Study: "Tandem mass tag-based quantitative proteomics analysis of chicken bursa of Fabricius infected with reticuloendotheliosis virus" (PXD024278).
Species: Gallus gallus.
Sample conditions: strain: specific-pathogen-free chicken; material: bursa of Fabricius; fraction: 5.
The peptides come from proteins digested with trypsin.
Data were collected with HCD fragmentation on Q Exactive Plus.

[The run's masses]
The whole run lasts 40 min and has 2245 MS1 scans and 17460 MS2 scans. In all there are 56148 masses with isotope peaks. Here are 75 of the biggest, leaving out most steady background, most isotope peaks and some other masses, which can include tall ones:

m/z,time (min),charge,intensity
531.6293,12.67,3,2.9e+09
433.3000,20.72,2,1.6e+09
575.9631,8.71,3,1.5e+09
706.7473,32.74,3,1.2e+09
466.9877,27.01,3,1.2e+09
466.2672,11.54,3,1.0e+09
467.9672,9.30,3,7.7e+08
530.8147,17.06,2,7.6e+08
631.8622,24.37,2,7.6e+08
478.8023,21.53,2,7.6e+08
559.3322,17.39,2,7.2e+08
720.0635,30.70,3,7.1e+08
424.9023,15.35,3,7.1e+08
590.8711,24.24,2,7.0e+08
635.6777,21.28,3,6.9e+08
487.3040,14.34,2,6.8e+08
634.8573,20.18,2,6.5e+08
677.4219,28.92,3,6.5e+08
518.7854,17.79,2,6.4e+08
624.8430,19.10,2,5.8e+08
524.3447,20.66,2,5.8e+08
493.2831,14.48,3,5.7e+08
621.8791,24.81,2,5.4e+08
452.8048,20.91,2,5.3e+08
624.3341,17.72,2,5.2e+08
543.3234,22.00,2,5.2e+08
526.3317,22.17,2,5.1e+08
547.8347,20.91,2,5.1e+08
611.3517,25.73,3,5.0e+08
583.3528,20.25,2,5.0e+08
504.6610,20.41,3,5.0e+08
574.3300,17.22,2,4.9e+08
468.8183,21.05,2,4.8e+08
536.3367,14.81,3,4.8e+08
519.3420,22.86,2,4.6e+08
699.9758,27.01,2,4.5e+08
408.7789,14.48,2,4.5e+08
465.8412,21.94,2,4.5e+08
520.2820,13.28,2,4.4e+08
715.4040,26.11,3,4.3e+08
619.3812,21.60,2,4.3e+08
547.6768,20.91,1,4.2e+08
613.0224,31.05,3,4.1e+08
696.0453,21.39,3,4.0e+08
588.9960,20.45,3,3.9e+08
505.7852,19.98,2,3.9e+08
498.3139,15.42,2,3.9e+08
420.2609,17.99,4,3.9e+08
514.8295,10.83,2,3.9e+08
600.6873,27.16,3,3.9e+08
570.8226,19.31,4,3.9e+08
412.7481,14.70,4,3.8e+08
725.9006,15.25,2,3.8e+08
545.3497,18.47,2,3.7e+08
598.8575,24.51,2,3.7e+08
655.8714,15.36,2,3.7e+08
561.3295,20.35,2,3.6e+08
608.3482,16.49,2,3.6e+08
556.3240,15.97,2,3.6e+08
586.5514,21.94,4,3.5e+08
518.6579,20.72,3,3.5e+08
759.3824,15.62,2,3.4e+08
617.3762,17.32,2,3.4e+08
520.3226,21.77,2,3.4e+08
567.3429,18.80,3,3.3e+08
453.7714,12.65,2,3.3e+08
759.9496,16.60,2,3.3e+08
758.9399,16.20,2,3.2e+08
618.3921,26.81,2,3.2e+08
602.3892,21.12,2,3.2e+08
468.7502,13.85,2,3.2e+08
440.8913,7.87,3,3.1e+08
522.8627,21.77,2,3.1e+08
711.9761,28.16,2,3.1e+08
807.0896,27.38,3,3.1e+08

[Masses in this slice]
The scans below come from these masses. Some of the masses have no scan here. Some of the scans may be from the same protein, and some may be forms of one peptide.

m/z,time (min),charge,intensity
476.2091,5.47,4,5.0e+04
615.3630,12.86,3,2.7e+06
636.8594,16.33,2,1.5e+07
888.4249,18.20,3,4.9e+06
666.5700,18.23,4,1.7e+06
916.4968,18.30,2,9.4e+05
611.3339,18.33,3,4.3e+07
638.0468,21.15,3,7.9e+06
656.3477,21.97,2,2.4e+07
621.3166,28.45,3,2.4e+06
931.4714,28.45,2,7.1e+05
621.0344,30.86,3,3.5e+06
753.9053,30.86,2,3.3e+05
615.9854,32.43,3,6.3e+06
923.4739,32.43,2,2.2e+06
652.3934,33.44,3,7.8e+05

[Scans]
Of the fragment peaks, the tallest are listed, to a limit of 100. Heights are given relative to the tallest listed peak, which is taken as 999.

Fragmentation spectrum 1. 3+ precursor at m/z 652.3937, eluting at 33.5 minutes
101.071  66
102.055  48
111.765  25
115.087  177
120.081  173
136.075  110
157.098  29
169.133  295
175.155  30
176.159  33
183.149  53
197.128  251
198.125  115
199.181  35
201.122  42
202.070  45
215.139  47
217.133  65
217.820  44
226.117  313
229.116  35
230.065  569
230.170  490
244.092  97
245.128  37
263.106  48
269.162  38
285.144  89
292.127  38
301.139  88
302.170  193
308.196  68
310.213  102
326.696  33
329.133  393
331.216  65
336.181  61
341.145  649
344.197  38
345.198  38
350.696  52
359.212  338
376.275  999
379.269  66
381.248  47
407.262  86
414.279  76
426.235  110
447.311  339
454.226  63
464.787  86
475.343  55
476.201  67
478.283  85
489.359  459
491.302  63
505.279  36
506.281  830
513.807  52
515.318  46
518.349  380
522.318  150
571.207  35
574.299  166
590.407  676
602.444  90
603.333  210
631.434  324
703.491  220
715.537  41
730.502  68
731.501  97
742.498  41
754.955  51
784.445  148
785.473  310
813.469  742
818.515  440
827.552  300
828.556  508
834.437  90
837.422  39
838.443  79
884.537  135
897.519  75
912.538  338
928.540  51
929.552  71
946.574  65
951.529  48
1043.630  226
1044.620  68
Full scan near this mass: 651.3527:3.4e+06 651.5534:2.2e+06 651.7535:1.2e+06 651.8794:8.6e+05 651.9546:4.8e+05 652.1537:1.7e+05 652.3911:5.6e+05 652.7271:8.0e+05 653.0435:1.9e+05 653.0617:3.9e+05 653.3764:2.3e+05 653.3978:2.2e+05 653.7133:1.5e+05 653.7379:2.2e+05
Match: (+229.16)-EFPPLVPQDITLK(+229.16) (confidence 0.99)
Assignments: 101.071 [imm Q] | 102.055 [imm E] | 120.081 [imm F] | 169.133 [int VP-CO] | 197.128 [int VP] | 198.125 [int PQ-CO] | 201.122 [int DI-CO] | 215.139 [int IT] | 217.133 [int FP-CO] | 226.117 [int PQ] | 229.116 [int DI] | 230.170 [tag ion] | 244.092 [int QD] | 245.128 [int FP] | 308.196 [int PPL] | 310.213 [int PLV] | 331.216 [a1] | 341.145 [int PQD] | 359.212 [b1] | 376.275 [y1] | 407.262 [int PPLV] | 454.226 [int PQDI] | 464.787 [y6-H2O(2+)] | 478.283 [a2] | 489.359 [y2] | 506.281 [b2] | 513.807 [y7-NH3(2+)] | 522.318 [y7(2+)] | 590.407 [y3] | 603.333 [b3] | 703.491 [y4] | 785.473 [a5] | 813.469 [b5] | 818.515 [y5] | 884.537 [a6] | 912.538 [b6] | 929.552 [y6-NH3] | 946.574 [y6] | 1043.630 [y7]
Looks chimeric with: (+229.16)-TENPLILIDEVDK(+229.16) [z=3] - 491.302 [y2] | 574.299 [b3] | 784.445 [b5] | 834.437 [y5] | 897.519 [b6]

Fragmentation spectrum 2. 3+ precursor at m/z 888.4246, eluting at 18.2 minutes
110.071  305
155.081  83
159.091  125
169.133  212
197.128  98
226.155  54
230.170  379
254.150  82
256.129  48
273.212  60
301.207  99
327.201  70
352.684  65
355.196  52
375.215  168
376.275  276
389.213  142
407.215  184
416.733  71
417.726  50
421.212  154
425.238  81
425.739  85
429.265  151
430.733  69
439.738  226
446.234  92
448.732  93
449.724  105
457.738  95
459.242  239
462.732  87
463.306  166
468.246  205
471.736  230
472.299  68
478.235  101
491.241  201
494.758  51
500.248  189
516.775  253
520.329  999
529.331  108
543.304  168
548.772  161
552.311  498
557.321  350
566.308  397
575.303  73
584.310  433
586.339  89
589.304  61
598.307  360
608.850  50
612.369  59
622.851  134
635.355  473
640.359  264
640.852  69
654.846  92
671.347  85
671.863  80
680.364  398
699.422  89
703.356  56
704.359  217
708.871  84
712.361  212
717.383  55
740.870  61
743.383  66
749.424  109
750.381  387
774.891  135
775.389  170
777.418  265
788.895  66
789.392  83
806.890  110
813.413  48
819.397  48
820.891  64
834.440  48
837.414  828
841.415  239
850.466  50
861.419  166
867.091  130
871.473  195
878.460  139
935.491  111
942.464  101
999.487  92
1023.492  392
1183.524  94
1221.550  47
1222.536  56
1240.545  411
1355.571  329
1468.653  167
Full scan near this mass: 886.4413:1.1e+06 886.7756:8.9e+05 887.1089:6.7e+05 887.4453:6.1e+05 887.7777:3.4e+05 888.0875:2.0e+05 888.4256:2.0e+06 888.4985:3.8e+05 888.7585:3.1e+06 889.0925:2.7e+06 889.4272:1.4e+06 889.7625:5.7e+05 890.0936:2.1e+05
Match: (+229.16)-AQQM(+15.99)HTGPVLDGC(+57.02)WSDDGSK(+229.16) (confidence 0.99)
Assignments: 110.071 [imm H] | 155.081 [int GP] | 159.091 [imm W] | 169.133 [int PV-CO] | 197.128 [int PV] | 230.170 [tag ion] | 254.150 [int GPV] | 256.129 [int TGP] | 273.212 [a1] | 301.207 [b1] | 355.196 [int TGPV] | 376.275 [y1] | 421.212 [b5(2+)] | 425.238 [int PVLD] | 429.265 [b2] | 462.732 [b6-H2O(2+)] | 463.306 [y2] | 471.736 [b6(2+)] | 491.241 [b7-H2O(2+)] | 500.248 [b7(2+)] | 520.329 [y3] | 529.331 [a3] | 548.772 [b8(2+)] | 557.321 [b3] | 589.304 [b9-H2O(2+)] | 598.307 [b9(2+)] | 635.355 [y4] | 640.359 [b4-CH4SO] | 654.846 [b10(2+)] | 703.356 [b11-H2O(2+)] | 704.359 [b4] | 712.361 [b11(2+)] | 740.870 [b12(2+)] | 750.381 [y5] | 777.418 [b5-CH4SO] | 819.397 [y6-H2O] | 820.891 [b13(2+)] | 837.414 [y6] | 841.415 [b5] | 867.091 [prec-CH4SO(3+)] | 935.491 [b7-CH4SO] | 942.464 [b6] | 999.487 [b7] | 1023.492 [y7] | 1183.524 [y8] | 1222.536 [y9-H2O] | 1240.545 [y9] | 1355.571 [y10] | 1468.653 [y11]

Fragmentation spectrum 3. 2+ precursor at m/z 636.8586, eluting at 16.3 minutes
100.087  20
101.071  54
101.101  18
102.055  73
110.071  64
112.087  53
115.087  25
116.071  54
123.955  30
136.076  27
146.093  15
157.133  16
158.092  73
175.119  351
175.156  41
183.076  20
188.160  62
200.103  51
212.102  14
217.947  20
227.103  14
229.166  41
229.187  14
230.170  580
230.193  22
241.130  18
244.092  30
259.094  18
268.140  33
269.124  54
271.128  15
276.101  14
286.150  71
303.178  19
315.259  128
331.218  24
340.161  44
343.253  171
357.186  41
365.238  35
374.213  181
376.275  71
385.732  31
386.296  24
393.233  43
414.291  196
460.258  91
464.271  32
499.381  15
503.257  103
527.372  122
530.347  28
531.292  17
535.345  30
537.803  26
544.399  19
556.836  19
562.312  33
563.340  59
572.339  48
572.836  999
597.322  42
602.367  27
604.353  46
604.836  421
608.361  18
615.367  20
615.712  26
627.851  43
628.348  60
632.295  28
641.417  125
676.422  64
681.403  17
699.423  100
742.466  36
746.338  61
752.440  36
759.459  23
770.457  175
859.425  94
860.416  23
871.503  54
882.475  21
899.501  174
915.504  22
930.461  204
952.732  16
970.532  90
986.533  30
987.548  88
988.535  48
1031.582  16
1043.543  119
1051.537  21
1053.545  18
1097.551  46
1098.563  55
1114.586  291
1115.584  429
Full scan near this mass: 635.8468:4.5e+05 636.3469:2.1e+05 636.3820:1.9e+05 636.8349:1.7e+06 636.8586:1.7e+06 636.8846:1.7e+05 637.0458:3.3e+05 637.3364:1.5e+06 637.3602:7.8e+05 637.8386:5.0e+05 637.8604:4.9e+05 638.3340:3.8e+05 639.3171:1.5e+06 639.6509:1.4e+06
Match: (+229.16)-LALNEEAQR (confidence 0.99)
Assignments: 101.071 [imm Q] | 102.055 [imm E] | 112.087 [imm R-NH3] | 158.092 [y1-NH3] | 175.119 [y1] | 230.170 [tag ion] | 286.150 [y2-NH3] | 303.178 [y2] | 315.259 [a1] | 343.253 [b1] | 357.186 [y3-NH3] | 374.213 [y3] | 386.296 [a2] | 414.291 [b2] | 499.381 [a3] | 503.257 [y4] | 527.372 [b3] | 627.851 [prec-H2O(2+)] | 628.348 [prec-NH3(2+)] | 632.295 [y5] | 641.417 [b4] | 742.466 [a5] | 746.338 [y6] | 752.440 [b5-H2O] | 770.457 [b5] | 859.425 [y7] | 871.503 [a6] | 882.475 [b6-NH3] | 899.501 [b6] | 930.461 [y8] | 970.532 [b7]

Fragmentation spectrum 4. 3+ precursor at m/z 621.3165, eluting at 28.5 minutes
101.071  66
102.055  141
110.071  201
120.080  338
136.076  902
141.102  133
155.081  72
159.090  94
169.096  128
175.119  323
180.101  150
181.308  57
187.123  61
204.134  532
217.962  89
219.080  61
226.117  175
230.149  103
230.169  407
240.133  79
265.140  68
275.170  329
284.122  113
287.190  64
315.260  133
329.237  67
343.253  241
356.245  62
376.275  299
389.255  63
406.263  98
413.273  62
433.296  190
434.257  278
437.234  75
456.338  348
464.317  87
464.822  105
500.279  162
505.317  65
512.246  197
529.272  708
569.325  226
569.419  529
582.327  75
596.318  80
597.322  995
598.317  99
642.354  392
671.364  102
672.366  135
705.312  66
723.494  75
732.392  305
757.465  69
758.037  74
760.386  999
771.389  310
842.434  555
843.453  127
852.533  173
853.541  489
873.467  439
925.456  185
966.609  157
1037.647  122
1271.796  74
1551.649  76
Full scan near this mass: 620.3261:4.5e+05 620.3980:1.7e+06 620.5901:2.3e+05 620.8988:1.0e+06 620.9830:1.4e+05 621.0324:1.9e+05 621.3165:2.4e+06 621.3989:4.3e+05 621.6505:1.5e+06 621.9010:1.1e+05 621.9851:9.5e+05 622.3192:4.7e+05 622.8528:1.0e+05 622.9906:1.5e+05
Match: (+229.16)-GFYYLM(+15.99)AELPQER (confidence 0.99)
Assignments: 101.071 [imm Q] | 102.055 [imm E] | 120.080 [imm F] | 136.076 [imm Y] | 175.119 [y1] | 219.080 [int M(+15.99)A] | 226.117 [int PQ] | 230.169 [tag ion] | 265.140 [y4(2+)] | 287.190 [b1] | 406.263 [a2] | 434.257 [b2] | 512.246 [y4-NH3] | 529.272 [y4] | 569.325 [a3] | 597.322 [b3] | 642.354 [y5] | 732.392 [a4] | 760.386 [b4] | 771.389 [y6] | 842.434 [y7] | 873.467 [b5]

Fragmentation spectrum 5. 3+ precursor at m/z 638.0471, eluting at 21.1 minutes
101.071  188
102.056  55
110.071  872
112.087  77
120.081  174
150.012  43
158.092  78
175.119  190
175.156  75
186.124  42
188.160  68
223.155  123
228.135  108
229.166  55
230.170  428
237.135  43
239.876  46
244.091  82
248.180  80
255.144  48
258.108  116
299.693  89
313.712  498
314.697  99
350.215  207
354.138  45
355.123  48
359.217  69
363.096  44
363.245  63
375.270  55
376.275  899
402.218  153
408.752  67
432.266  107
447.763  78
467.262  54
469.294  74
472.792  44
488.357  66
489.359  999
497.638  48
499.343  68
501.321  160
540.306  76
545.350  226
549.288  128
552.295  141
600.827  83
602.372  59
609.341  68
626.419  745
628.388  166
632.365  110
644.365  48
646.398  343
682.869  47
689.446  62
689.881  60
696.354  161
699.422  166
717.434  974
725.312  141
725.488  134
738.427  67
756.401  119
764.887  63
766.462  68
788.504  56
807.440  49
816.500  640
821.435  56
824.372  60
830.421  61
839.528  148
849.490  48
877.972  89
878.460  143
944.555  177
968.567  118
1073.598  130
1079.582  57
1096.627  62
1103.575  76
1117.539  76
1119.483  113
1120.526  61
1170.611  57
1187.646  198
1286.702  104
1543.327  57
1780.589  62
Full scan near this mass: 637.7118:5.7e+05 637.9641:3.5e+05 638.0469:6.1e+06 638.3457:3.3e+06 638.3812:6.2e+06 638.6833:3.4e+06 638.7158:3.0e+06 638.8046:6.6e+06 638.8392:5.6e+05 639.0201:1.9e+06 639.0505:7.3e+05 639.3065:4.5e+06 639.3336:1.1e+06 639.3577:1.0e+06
Match: (+229.16)-TTITAVQENVHLK(+229.16) (confidence 0.99)
Assignments: 101.071 [imm Q] | 102.056 [imm E] | 110.071 [imm H] | 228.135 [int VQ] | 230.170 [tag ion] | 237.135 [int VH] | 244.091 [int EN] | 258.108 [int QE] | 313.712 [y3(2+)] | 350.215 [int VHL] | 363.245 [y4(2+)] | 376.275 [y1] | 432.266 [b2] | 489.359 [y2] | 540.306 [y7-NH3(2+)] | 545.350 [b3] | 626.419 [y3] | 628.388 [b4-H2O] | 632.365 [prec-NH3(3+)] | 646.398 [b4] | 699.422 [b5-H2O] | 717.434 [b5] | 725.488 [y4] | 788.504 [a6] | 816.500 [b6] | 839.528 [y5] | 944.555 [b7] | 968.567 [y6] | 1073.598 [b8] | 1096.627 [y7] | 1170.611 [b9-NH3] | 1187.646 [b9] | 1286.702 [b10]

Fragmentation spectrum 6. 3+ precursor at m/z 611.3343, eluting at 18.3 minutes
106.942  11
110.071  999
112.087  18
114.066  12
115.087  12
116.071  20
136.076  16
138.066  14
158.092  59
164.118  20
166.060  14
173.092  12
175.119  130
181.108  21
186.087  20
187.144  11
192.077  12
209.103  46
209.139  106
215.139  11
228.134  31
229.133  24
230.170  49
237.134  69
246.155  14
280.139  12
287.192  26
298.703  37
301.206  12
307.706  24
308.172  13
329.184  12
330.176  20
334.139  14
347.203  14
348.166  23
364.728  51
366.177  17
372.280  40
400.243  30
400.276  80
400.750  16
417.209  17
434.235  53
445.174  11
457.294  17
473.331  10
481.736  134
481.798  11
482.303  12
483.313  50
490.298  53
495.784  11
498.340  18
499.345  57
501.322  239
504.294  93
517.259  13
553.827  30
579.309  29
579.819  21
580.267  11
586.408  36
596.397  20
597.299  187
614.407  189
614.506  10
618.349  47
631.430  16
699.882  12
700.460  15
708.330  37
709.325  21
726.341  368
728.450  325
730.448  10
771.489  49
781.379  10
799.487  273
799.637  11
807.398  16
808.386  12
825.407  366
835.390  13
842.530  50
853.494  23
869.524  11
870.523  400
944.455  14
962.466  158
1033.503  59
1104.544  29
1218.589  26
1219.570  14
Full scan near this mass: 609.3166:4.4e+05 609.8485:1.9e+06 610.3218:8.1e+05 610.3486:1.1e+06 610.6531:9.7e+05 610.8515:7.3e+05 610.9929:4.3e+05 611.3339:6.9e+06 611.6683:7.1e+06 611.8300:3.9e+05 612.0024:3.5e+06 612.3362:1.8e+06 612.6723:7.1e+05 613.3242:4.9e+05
Match: (+229.16)-GITINAAHVEYSTAR (confidence 0.99)
Assignments: 110.071 [imm H] | 112.087 [imm R-NH3] | 136.076 [imm Y] | 158.092 [y1-NH3] | 173.092 [int TA] | 175.119 [y1] | 181.108 [int AH-CO] | 186.087 [int NA] | 187.144 [int IT-CO] | 209.103 [int AH] | 209.139 [int HV-CO] | 215.139 [int IT] | 228.134 [int IN] | 230.170 [tag ion] | 237.134 [int HV] | 246.155 [y2] | 280.139 [int AAH] | 287.192 [b1] | 308.172 [int AHV] | 329.184 [int TIN] | 330.176 [y3-NH3] | 347.203 [y3] | 348.166 [int HVE-H2O] | 366.177 [int HVE] | 372.280 [a2] | 400.276 [b2] | 417.209 [y4-NH3] | 434.235 [y4] | 473.331 [a3] | 481.736 [y8(2+)] | 483.313 [b3-H2O] | 495.784 [b8-NH3(2+)] | 501.322 [b3] | 504.294 [b8(2+)] | 517.259 [y9(2+)] | 553.827 [b9(2+)] | 580.267 [y5-NH3] | 586.408 [a4] | 596.397 [b4-H2O] | 597.299 [y5] | 614.407 [b4] | 618.349 [b10(2+)] | 699.882 [b11(2+)] | 708.330 [y6-H2O] | 726.341 [y6] | 728.450 [b5] | 771.489 [a6] | 799.487 [b6] | 807.398 [y7-H2O] | 808.386 [y7-NH3] | 825.407 [y7] | 842.530 [a7] | 853.494 [b7-NH3] | 870.523 [b7] | 944.455 [y8-H2O] | 962.466 [y8] | 1033.503 [y9] | 1104.544 [y10] | 1218.589 [y11]

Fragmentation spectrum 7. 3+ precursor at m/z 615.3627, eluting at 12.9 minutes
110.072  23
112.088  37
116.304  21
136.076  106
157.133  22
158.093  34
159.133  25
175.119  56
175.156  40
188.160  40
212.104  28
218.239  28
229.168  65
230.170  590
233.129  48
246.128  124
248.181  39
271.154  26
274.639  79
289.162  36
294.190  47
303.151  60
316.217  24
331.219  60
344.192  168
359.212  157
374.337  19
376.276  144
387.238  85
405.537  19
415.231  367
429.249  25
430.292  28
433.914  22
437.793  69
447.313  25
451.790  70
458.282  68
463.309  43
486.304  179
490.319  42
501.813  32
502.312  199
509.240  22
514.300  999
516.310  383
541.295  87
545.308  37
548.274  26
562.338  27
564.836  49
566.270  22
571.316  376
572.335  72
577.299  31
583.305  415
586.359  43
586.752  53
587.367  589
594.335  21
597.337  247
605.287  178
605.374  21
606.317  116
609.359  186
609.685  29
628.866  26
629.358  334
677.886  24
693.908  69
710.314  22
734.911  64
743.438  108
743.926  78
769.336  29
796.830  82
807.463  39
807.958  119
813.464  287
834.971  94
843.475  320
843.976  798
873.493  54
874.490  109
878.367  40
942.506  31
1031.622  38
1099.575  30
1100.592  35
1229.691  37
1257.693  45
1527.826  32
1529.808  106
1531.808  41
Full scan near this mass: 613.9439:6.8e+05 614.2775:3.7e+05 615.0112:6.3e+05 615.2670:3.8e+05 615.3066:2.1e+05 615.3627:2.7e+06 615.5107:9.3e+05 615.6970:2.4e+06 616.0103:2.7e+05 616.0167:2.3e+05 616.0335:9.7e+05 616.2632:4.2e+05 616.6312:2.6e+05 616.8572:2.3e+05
Match: (+229.16)-EVSK(+229.16)EPEPNK(+229.16) (confidence 0.99)
Assignments: 230.170 [tag ion] | 294.190 [y3(2+)] | 331.219 [a1] | 359.212 [b1] | 376.276 [y1] | 430.292 [a2] | 451.790 [b4(2+)] | 458.282 [b2] | 490.319 [y2] | 516.310 [b5(2+)] | 545.308 [b3] | 564.836 [b6(2+)] | 587.367 [y3] | 609.359 [prec-H2O(3+)] | 609.685 [prec-NH3(3+)] | 629.358 [b7(2+)] | 677.886 [b8(2+)] | 693.908 [y8(2+)] | 734.911 [b9(2+)] | 743.438 [y9(2+)] | 813.464 [y5] | 942.506 [y6] | 1031.622 [b5] | 1257.693 [b7]

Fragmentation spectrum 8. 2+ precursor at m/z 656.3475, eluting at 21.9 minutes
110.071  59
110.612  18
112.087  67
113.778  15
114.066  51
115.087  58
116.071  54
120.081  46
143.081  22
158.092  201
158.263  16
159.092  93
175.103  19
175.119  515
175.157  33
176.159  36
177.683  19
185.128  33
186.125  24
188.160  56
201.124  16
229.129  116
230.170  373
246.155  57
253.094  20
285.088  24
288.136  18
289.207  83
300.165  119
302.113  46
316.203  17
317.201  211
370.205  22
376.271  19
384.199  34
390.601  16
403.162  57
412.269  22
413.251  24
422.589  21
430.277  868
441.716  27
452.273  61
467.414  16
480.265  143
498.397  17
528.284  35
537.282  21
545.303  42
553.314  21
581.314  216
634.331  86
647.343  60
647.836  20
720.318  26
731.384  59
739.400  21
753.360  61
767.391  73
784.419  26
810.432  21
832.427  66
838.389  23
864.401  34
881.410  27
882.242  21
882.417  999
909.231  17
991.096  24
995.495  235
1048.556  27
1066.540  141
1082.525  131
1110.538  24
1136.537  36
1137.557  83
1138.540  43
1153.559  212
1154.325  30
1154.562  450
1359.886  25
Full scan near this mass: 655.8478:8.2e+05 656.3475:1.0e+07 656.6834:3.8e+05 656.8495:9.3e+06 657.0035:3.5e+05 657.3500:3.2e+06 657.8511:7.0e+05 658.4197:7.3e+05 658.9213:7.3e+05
Match: (+229.16)-SYTWDIAAR (confidence 0.99)
Assignments: 112.087 [imm R-NH3] | 115.087 [int AA-CO] | 143.081 [int AA] | 158.092 [y1-NH3] | 159.092 [imm W] | 175.119 [y1] | 185.128 [int IA] | 229.129 [y2-NH3] | 230.170 [tag ion] | 246.155 [y2] | 288.136 [int TW] | 289.207 [a1] | 300.165 [y3-NH3] | 302.113 [int WD] | 317.201 [b1] | 403.162 [int TWD] | 412.269 [y4-H2O] | 413.251 [y4-NH3] | 430.277 [y4] | 452.273 [a2] | 480.265 [b2] | 545.303 [y5] | 553.314 [a3] | 581.314 [b3] | 647.343 [prec-H2O(2+)] | 647.836 [prec-NH3(2+)] | 731.384 [y6] | 739.400 [a4] | 767.391 [b4] | 832.427 [y7] | 864.401 [b5-H2O] | 882.417 [b5] | 995.495 [b6] | 1066.540 [b7]

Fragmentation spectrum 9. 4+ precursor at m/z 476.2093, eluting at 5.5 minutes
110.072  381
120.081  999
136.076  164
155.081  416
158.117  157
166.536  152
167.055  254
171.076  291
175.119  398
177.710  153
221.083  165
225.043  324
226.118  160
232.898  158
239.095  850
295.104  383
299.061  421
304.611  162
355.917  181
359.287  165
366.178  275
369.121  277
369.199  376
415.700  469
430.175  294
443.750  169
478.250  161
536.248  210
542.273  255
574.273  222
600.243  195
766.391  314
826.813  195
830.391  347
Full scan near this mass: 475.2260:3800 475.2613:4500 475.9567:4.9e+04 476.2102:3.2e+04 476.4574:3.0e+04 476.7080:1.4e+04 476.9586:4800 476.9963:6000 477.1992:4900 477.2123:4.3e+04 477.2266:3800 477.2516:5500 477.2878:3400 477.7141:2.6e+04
Match: unidentified

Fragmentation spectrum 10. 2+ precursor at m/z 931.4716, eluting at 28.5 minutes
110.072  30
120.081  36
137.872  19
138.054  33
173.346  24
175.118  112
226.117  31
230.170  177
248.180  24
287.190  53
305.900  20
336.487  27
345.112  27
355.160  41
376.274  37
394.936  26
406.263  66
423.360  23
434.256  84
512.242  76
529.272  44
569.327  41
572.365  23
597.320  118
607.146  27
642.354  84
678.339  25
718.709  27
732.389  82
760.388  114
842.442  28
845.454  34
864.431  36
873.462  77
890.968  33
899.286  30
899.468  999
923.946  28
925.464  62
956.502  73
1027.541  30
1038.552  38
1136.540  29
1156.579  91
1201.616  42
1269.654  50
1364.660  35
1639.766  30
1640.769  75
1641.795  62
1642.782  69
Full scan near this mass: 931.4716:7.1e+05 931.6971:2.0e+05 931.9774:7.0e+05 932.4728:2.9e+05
Same neutral mass as scan 4, at another charge and at about the same time. Shared peaks include scan 4's b2, b3, b4, b5, y1, y4, y5 and y7.
Match: (+229.16)-GFYYLM(+15.99)AELPQER (confidence 0.99)
Assignments: 120.081 [imm F] | 175.118 [y1] | 230.170 [tag ion] | 287.190 [b1] | 355.160 [int PQE] | 406.263 [a2] | 434.256 [b2] | 512.242 [y4-NH3] | 529.272 [y4] | 569.327 [a3] | 597.320 [b3] | 642.354 [y5] | 732.389 [a4] | 760.388 [b4] | 842.442 [y7] | 873.462 [b5] | 899.468 [prec-CH4SO(2+)] | 925.464 [y8-CH4SO] | 956.502 [b6-CH4SO] | 1027.541 [b7-CH4SO] | 1038.552 [y9-CH4SO] | 1156.579 [b8-CH4SO] | 1201.616 [y10-CH4SO]

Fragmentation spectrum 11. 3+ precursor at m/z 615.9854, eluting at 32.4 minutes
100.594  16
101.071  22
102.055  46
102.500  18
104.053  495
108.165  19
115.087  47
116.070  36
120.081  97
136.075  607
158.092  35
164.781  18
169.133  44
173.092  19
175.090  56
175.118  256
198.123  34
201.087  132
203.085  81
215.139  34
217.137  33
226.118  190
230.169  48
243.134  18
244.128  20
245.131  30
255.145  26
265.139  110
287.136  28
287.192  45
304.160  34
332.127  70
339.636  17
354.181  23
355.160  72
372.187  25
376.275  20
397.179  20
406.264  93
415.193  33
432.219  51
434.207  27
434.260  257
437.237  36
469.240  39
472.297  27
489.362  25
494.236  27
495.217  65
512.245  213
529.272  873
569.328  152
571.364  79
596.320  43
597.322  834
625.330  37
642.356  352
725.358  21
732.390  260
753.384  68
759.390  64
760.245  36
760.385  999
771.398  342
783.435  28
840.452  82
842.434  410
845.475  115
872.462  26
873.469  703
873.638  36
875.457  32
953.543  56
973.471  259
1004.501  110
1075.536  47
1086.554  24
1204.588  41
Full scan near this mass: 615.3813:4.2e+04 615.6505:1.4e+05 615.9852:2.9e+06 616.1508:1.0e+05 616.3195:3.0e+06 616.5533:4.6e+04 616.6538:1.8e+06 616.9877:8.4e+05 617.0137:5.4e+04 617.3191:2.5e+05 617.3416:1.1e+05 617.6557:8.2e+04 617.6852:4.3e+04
Relative to scan 4, the neutral mass is about 15.99 Da lighter. Recurring here: scan 4's b4, b5, y1, y4, y4(2+), y5, y6 and y7.
Match: (+229.16)-GFYYLMAELPQER (confidence 0.99)
Assignments: 101.071 [imm Q] | 102.055 [imm E] | 104.053 [imm M] | 120.081 [imm F] | 136.075 [imm Y] | 158.092 [y1-NH3] | 173.092 [int AE-CO] | 175.090 [int MA-CO] | 175.118 [y1] | 198.123 [int PQ-CO] | 201.087 [int AE] | 203.085 [int MA] | 215.139 [int EL-CO] | 217.137 [int LM-CO] | 226.118 [int PQ] | 230.169 [tag ion] | 243.134 [int EL] | 245.131 [int LM] | 265.139 [y4(2+)] | 287.136 [y2-NH3] | 287.192 [b1] | 304.160 [y2] | 332.127 [int MAE] | 355.160 [int PQE] | 406.264 [a2] | 415.193 [y3-NH3] | 432.219 [y3] | 434.260 [b2] | 512.245 [y4-NH3] | 529.272 [y4] | 569.328 [a3] | 597.322 [b3] | 625.330 [y5-NH3] | 642.356 [y5] | 732.390 [a4] | 753.384 [y6-H2O] | 760.385 [b4] | 771.398 [y6] | 842.434 [y7] | 845.475 [a5] | 873.469 [b5] | 973.471 [y8] | 1004.501 [b6] | 1075.536 [b7] | 1086.554 [y9] | 1204.588 [b8]

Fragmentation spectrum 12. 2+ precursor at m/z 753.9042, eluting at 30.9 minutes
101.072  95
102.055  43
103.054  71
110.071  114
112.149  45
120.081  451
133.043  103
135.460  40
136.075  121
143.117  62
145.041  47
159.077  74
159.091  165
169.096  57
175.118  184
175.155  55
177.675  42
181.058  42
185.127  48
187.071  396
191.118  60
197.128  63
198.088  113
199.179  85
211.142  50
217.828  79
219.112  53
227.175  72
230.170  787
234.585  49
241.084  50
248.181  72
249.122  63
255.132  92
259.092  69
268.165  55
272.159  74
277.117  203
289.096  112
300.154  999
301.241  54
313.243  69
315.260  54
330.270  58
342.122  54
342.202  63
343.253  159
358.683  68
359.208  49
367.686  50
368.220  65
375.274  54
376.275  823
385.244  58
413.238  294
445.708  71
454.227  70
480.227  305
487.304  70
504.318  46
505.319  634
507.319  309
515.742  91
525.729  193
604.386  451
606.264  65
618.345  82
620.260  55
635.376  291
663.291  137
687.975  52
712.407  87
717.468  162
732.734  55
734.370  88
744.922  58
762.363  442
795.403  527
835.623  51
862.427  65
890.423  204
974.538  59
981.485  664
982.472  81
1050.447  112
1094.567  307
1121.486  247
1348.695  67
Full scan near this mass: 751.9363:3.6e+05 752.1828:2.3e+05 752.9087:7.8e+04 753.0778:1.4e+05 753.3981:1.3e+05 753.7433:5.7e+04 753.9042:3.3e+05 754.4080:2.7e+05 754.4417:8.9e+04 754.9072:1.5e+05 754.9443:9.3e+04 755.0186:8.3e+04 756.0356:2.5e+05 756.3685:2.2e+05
Match: not identified

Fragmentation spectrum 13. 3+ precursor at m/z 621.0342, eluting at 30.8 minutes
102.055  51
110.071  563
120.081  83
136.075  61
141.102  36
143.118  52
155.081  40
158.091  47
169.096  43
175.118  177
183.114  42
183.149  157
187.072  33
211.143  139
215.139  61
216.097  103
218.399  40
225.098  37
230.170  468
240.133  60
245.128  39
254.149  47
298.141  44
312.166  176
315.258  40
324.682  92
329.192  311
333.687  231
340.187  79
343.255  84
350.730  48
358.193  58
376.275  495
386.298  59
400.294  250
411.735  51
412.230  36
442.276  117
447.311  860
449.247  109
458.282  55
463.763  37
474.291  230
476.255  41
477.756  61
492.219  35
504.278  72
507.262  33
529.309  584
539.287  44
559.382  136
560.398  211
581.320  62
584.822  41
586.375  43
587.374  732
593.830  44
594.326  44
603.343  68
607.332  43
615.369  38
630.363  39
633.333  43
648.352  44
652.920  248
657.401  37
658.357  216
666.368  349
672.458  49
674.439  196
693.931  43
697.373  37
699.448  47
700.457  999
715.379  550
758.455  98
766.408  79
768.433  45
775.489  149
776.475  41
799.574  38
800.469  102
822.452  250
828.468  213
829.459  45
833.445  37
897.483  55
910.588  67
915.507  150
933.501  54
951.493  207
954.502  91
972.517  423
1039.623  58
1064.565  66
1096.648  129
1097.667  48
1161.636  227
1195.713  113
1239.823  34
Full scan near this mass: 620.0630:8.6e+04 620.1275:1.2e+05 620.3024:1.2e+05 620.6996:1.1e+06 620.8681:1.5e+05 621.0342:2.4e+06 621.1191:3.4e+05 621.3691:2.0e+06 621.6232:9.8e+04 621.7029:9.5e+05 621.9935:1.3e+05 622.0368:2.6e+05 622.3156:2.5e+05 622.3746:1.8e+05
Match: (+229.16)-PFLLPIEGVHSIPGR (confidence 0.99)
Assignments: 102.055 [imm E] | 110.071 [imm H] | 120.081 [imm F] | 155.081 [int PG] | 158.091 [y1-NH3] | 175.118 [y1] | 183.149 [int LP-CO] | 187.072 [int EG] | 211.143 [int LP] | 225.098 [int HS] | 230.170 [tag ion] | 312.166 [y3-NH3] | 324.682 [y6-H2O(2+)] | 329.192 [y3] | 333.687 [y6(2+)] | 340.187 [int PIE] | 411.735 [y8(2+)] | 442.276 [y4] | 474.291 [b2] | 476.255 [y9(2+)] | 529.309 [y5] | 559.382 [a3] | 581.320 [y11(2+)] | 587.374 [b3] | 615.369 [prec-NH3(3+)] | 633.333 [int PIEGVH] | 648.352 [y6-H2O] | 666.368 [y6] | 672.458 [a4] | 700.457 [b4] | 822.452 [y8] | 910.588 [b6] | 933.501 [y9-H2O] | 951.493 [y9] | 1039.623 [b7] | 1064.565 [y10] | 1096.648 [b8] | 1161.636 [y11] | 1195.713 [b9]

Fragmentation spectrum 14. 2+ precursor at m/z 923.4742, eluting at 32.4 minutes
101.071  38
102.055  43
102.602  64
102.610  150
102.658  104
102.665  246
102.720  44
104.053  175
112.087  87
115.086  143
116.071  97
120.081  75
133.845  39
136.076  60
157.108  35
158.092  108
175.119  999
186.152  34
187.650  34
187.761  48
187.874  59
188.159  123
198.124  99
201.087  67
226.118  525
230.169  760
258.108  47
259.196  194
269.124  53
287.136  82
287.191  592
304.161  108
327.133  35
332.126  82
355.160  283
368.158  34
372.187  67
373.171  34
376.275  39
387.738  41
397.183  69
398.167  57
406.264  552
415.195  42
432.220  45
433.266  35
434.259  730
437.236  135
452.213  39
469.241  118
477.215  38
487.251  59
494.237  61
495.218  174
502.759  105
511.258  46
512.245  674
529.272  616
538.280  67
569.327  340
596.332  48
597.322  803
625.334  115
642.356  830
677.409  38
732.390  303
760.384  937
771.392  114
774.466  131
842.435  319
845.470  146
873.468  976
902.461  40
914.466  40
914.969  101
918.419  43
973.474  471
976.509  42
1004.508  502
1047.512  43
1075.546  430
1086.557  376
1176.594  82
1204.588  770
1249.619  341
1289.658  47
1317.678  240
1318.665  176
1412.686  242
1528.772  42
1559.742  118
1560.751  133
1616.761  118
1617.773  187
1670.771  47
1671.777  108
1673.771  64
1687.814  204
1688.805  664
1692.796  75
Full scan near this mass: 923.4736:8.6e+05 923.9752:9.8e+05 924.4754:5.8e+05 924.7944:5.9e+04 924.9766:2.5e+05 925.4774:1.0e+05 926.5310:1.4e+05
The same neutral mass as scan 11, in a different charge state and at about the same time. Recurring here: that scan's y2, y3, y4, y5, y6, y7, y8 and y9.
Match: (+229.16)-GFYYLMAELPQER (confidence 0.99)
Assignments: 101.071 [imm Q] | 102.055 [imm E] | 104.053 [imm M] | 112.087 [imm R-NH3] | 120.081 [imm F] | 136.076 [imm Y] | 157.108 [y1-H2O] | 158.092 [y1-NH3] | 175.119 [y1] | 198.124 [int PQ-CO] | 201.087 [int AE] | 226.118 [int PQ] | 230.169 [tag ion] | 258.108 [int QE] | 259.196 [a1] | 287.136 [y2-NH3] | 287.191 [b1] | 304.161 [y2] | 327.133 [int YY] | 332.126 [int MAE] | 355.160 [int PQE] | 406.264 [a2] | 415.195 [y3-NH3] | 432.220 [y3] | 434.259 [b2] | 511.258 [y4-H2O] | 512.245 [y4-NH3] | 529.272 [y4] | 569.327 [a3] | 597.322 [b3] | 625.334 [y5-NH3] | 642.356 [y5] | 732.390 [a4] | 760.384 [b4] | 771.392 [y6] | 842.435 [y7] | 845.470 [a5] | 873.468 [b5] | 914.466 [prec-H2O(2+)] | 973.474 [y8] | 976.509 [a6] | 1004.508 [b6] | 1075.546 [b7] | 1086.557 [y9] | 1176.594 [a8] | 1204.588 [b8] | 1249.619 [y10] | 1317.678 [b9] | 1412.686 [y11] | 1559.742 [y12] | 1560.751 [y12 iso1]

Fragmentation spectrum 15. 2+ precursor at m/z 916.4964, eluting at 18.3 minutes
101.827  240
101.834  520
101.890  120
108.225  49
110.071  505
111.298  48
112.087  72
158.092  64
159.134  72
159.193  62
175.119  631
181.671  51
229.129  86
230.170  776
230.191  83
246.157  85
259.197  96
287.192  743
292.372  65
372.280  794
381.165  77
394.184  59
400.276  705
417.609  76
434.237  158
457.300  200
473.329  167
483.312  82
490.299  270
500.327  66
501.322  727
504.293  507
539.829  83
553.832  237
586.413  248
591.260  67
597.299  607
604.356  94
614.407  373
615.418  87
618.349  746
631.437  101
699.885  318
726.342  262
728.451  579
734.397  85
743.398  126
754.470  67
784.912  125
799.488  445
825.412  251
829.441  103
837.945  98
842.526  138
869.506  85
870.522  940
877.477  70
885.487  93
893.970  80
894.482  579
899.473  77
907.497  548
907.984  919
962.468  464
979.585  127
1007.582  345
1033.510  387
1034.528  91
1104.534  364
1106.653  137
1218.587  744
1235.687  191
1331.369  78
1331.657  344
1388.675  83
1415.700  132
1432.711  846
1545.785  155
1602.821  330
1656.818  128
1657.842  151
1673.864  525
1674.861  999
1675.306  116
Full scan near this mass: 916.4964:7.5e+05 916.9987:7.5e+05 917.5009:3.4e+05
The same neutral mass as scan 6, at another charge and at about the same time. Shared peaks include that scan's y4, y5, y6, y7, y8, y9, y10 and y11.
Match: (+229.16)-GITINAAHVEYSTAR (confidence 0.99)
Assignments: 110.071 [imm H] | 112.087 [imm R-NH3] | 158.092 [y1-NH3] | 175.119 [y1] | 229.129 [y2-NH3] | 230.170 [tag ion] | 246.157 [y2] | 259.197 [a1] | 287.192 [b1] | 372.280 [a2] | 394.184 [int NAAH] | 400.276 [b2] | 434.237 [y4] | 473.329 [a3] | 483.312 [b3-H2O] | 501.322 [b3] | 504.293 [b8(2+)] | 553.832 [b9(2+)] | 586.413 [a4] | 597.299 [y5] | 614.407 [b4] | 618.349 [b10(2+)] | 699.885 [b11(2+)] | 726.342 [y6] | 728.451 [b5] | 734.397 [b12-H2O(2+)] | 743.398 [b12(2+)] | 784.912 [b13-H2O(2+)] | 799.488 [b6] | 825.412 [y7] | 829.441 [b14(2+)] | 842.526 [a7] | 870.522 [b7] | 907.497 [prec-H2O(2+)] | 907.984 [prec-NH3(2+)] | 962.468 [y8] | 979.585 [a8] | 1007.582 [b8] | 1033.510 [y9] | 1104.534 [y10] | 1106.653 [b9] | 1218.587 [y11] | 1235.687 [b10] | 1331.657 [y12] | 1415.700 [y13-NH3] | 1432.711 [y13] | 1545.785 [y14]

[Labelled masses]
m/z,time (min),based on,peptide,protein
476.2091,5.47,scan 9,not assigned,-
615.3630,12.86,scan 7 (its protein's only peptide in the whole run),(+229.16)-EVSK(+229.16)EPEPNK(+229.16),DNA-directed RNA polymerases I and III subunit RPAC2 (A0A1D5PH57) (rests on one peptide)
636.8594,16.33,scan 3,(+229.16)-LALNEEAQR,KIF11
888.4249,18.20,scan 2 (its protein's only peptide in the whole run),(+229.16)-AQQM(+15.99)HTGPVLDGC(+57.02)WSDDGSK(+229.16),RAE1 (rests on one peptide)
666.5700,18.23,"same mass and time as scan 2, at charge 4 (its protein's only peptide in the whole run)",(+229.16)-AQQM(+15.99)HTGPVLDGC(+57.02)WSDDGSK(+229.16),RAE1 (rests on one peptide)
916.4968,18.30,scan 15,(+229.16)-GITINAAHVEYSTAR,TUFM
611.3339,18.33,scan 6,(+229.16)-GITINAAHVEYSTAR,TUFM
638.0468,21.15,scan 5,(+229.16)-TTITAVQENVHLK(+229.16),KIF11
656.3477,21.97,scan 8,(+229.16)-SYTWDIAAR,TUFM
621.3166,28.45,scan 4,(+229.16)-GFYYLM(+15.99)AELPQER,"Long-chain specific acyl-CoA dehydrogenase, mitochondrial (Q5ZJ93)"
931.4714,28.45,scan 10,(+229.16)-GFYYLM(+15.99)AELPQER,"Long-chain specific acyl-CoA dehydrogenase, mitochondrial (Q5ZJ93)"
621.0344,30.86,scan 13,(+229.16)-PFLLPIEGVHSIPGR,TUFM
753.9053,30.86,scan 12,not assigned,-
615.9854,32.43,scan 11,(+229.16)-GFYYLMAELPQER,"Long-chain specific acyl-CoA dehydrogenase, mitochondrial (Q5ZJ93)"
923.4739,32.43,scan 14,(+229.16)-GFYYLMAELPQER,"Long-chain specific acyl-CoA dehydrogenase, mitochondrial (Q5ZJ93)"
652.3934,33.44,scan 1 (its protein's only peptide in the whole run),(+229.16)-EFPPLVPQDITLK(+229.16),NOA1 (rests on one peptide)

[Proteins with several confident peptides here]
- Scans 3 and 5: 2 peptides of Kinesin family member 11 (KIF11, A0A8V0ZCA0). These scans cover residues 911-923 and 1062-1070 of its 1221 residues.
- Scans 6, 8, 13 and 15: 3 peptides of Elongation factor Tu (TUFM, A0A1X9WEL5). These scans cover residues 86-100, 238-252 and 361-369 of its 433 residues.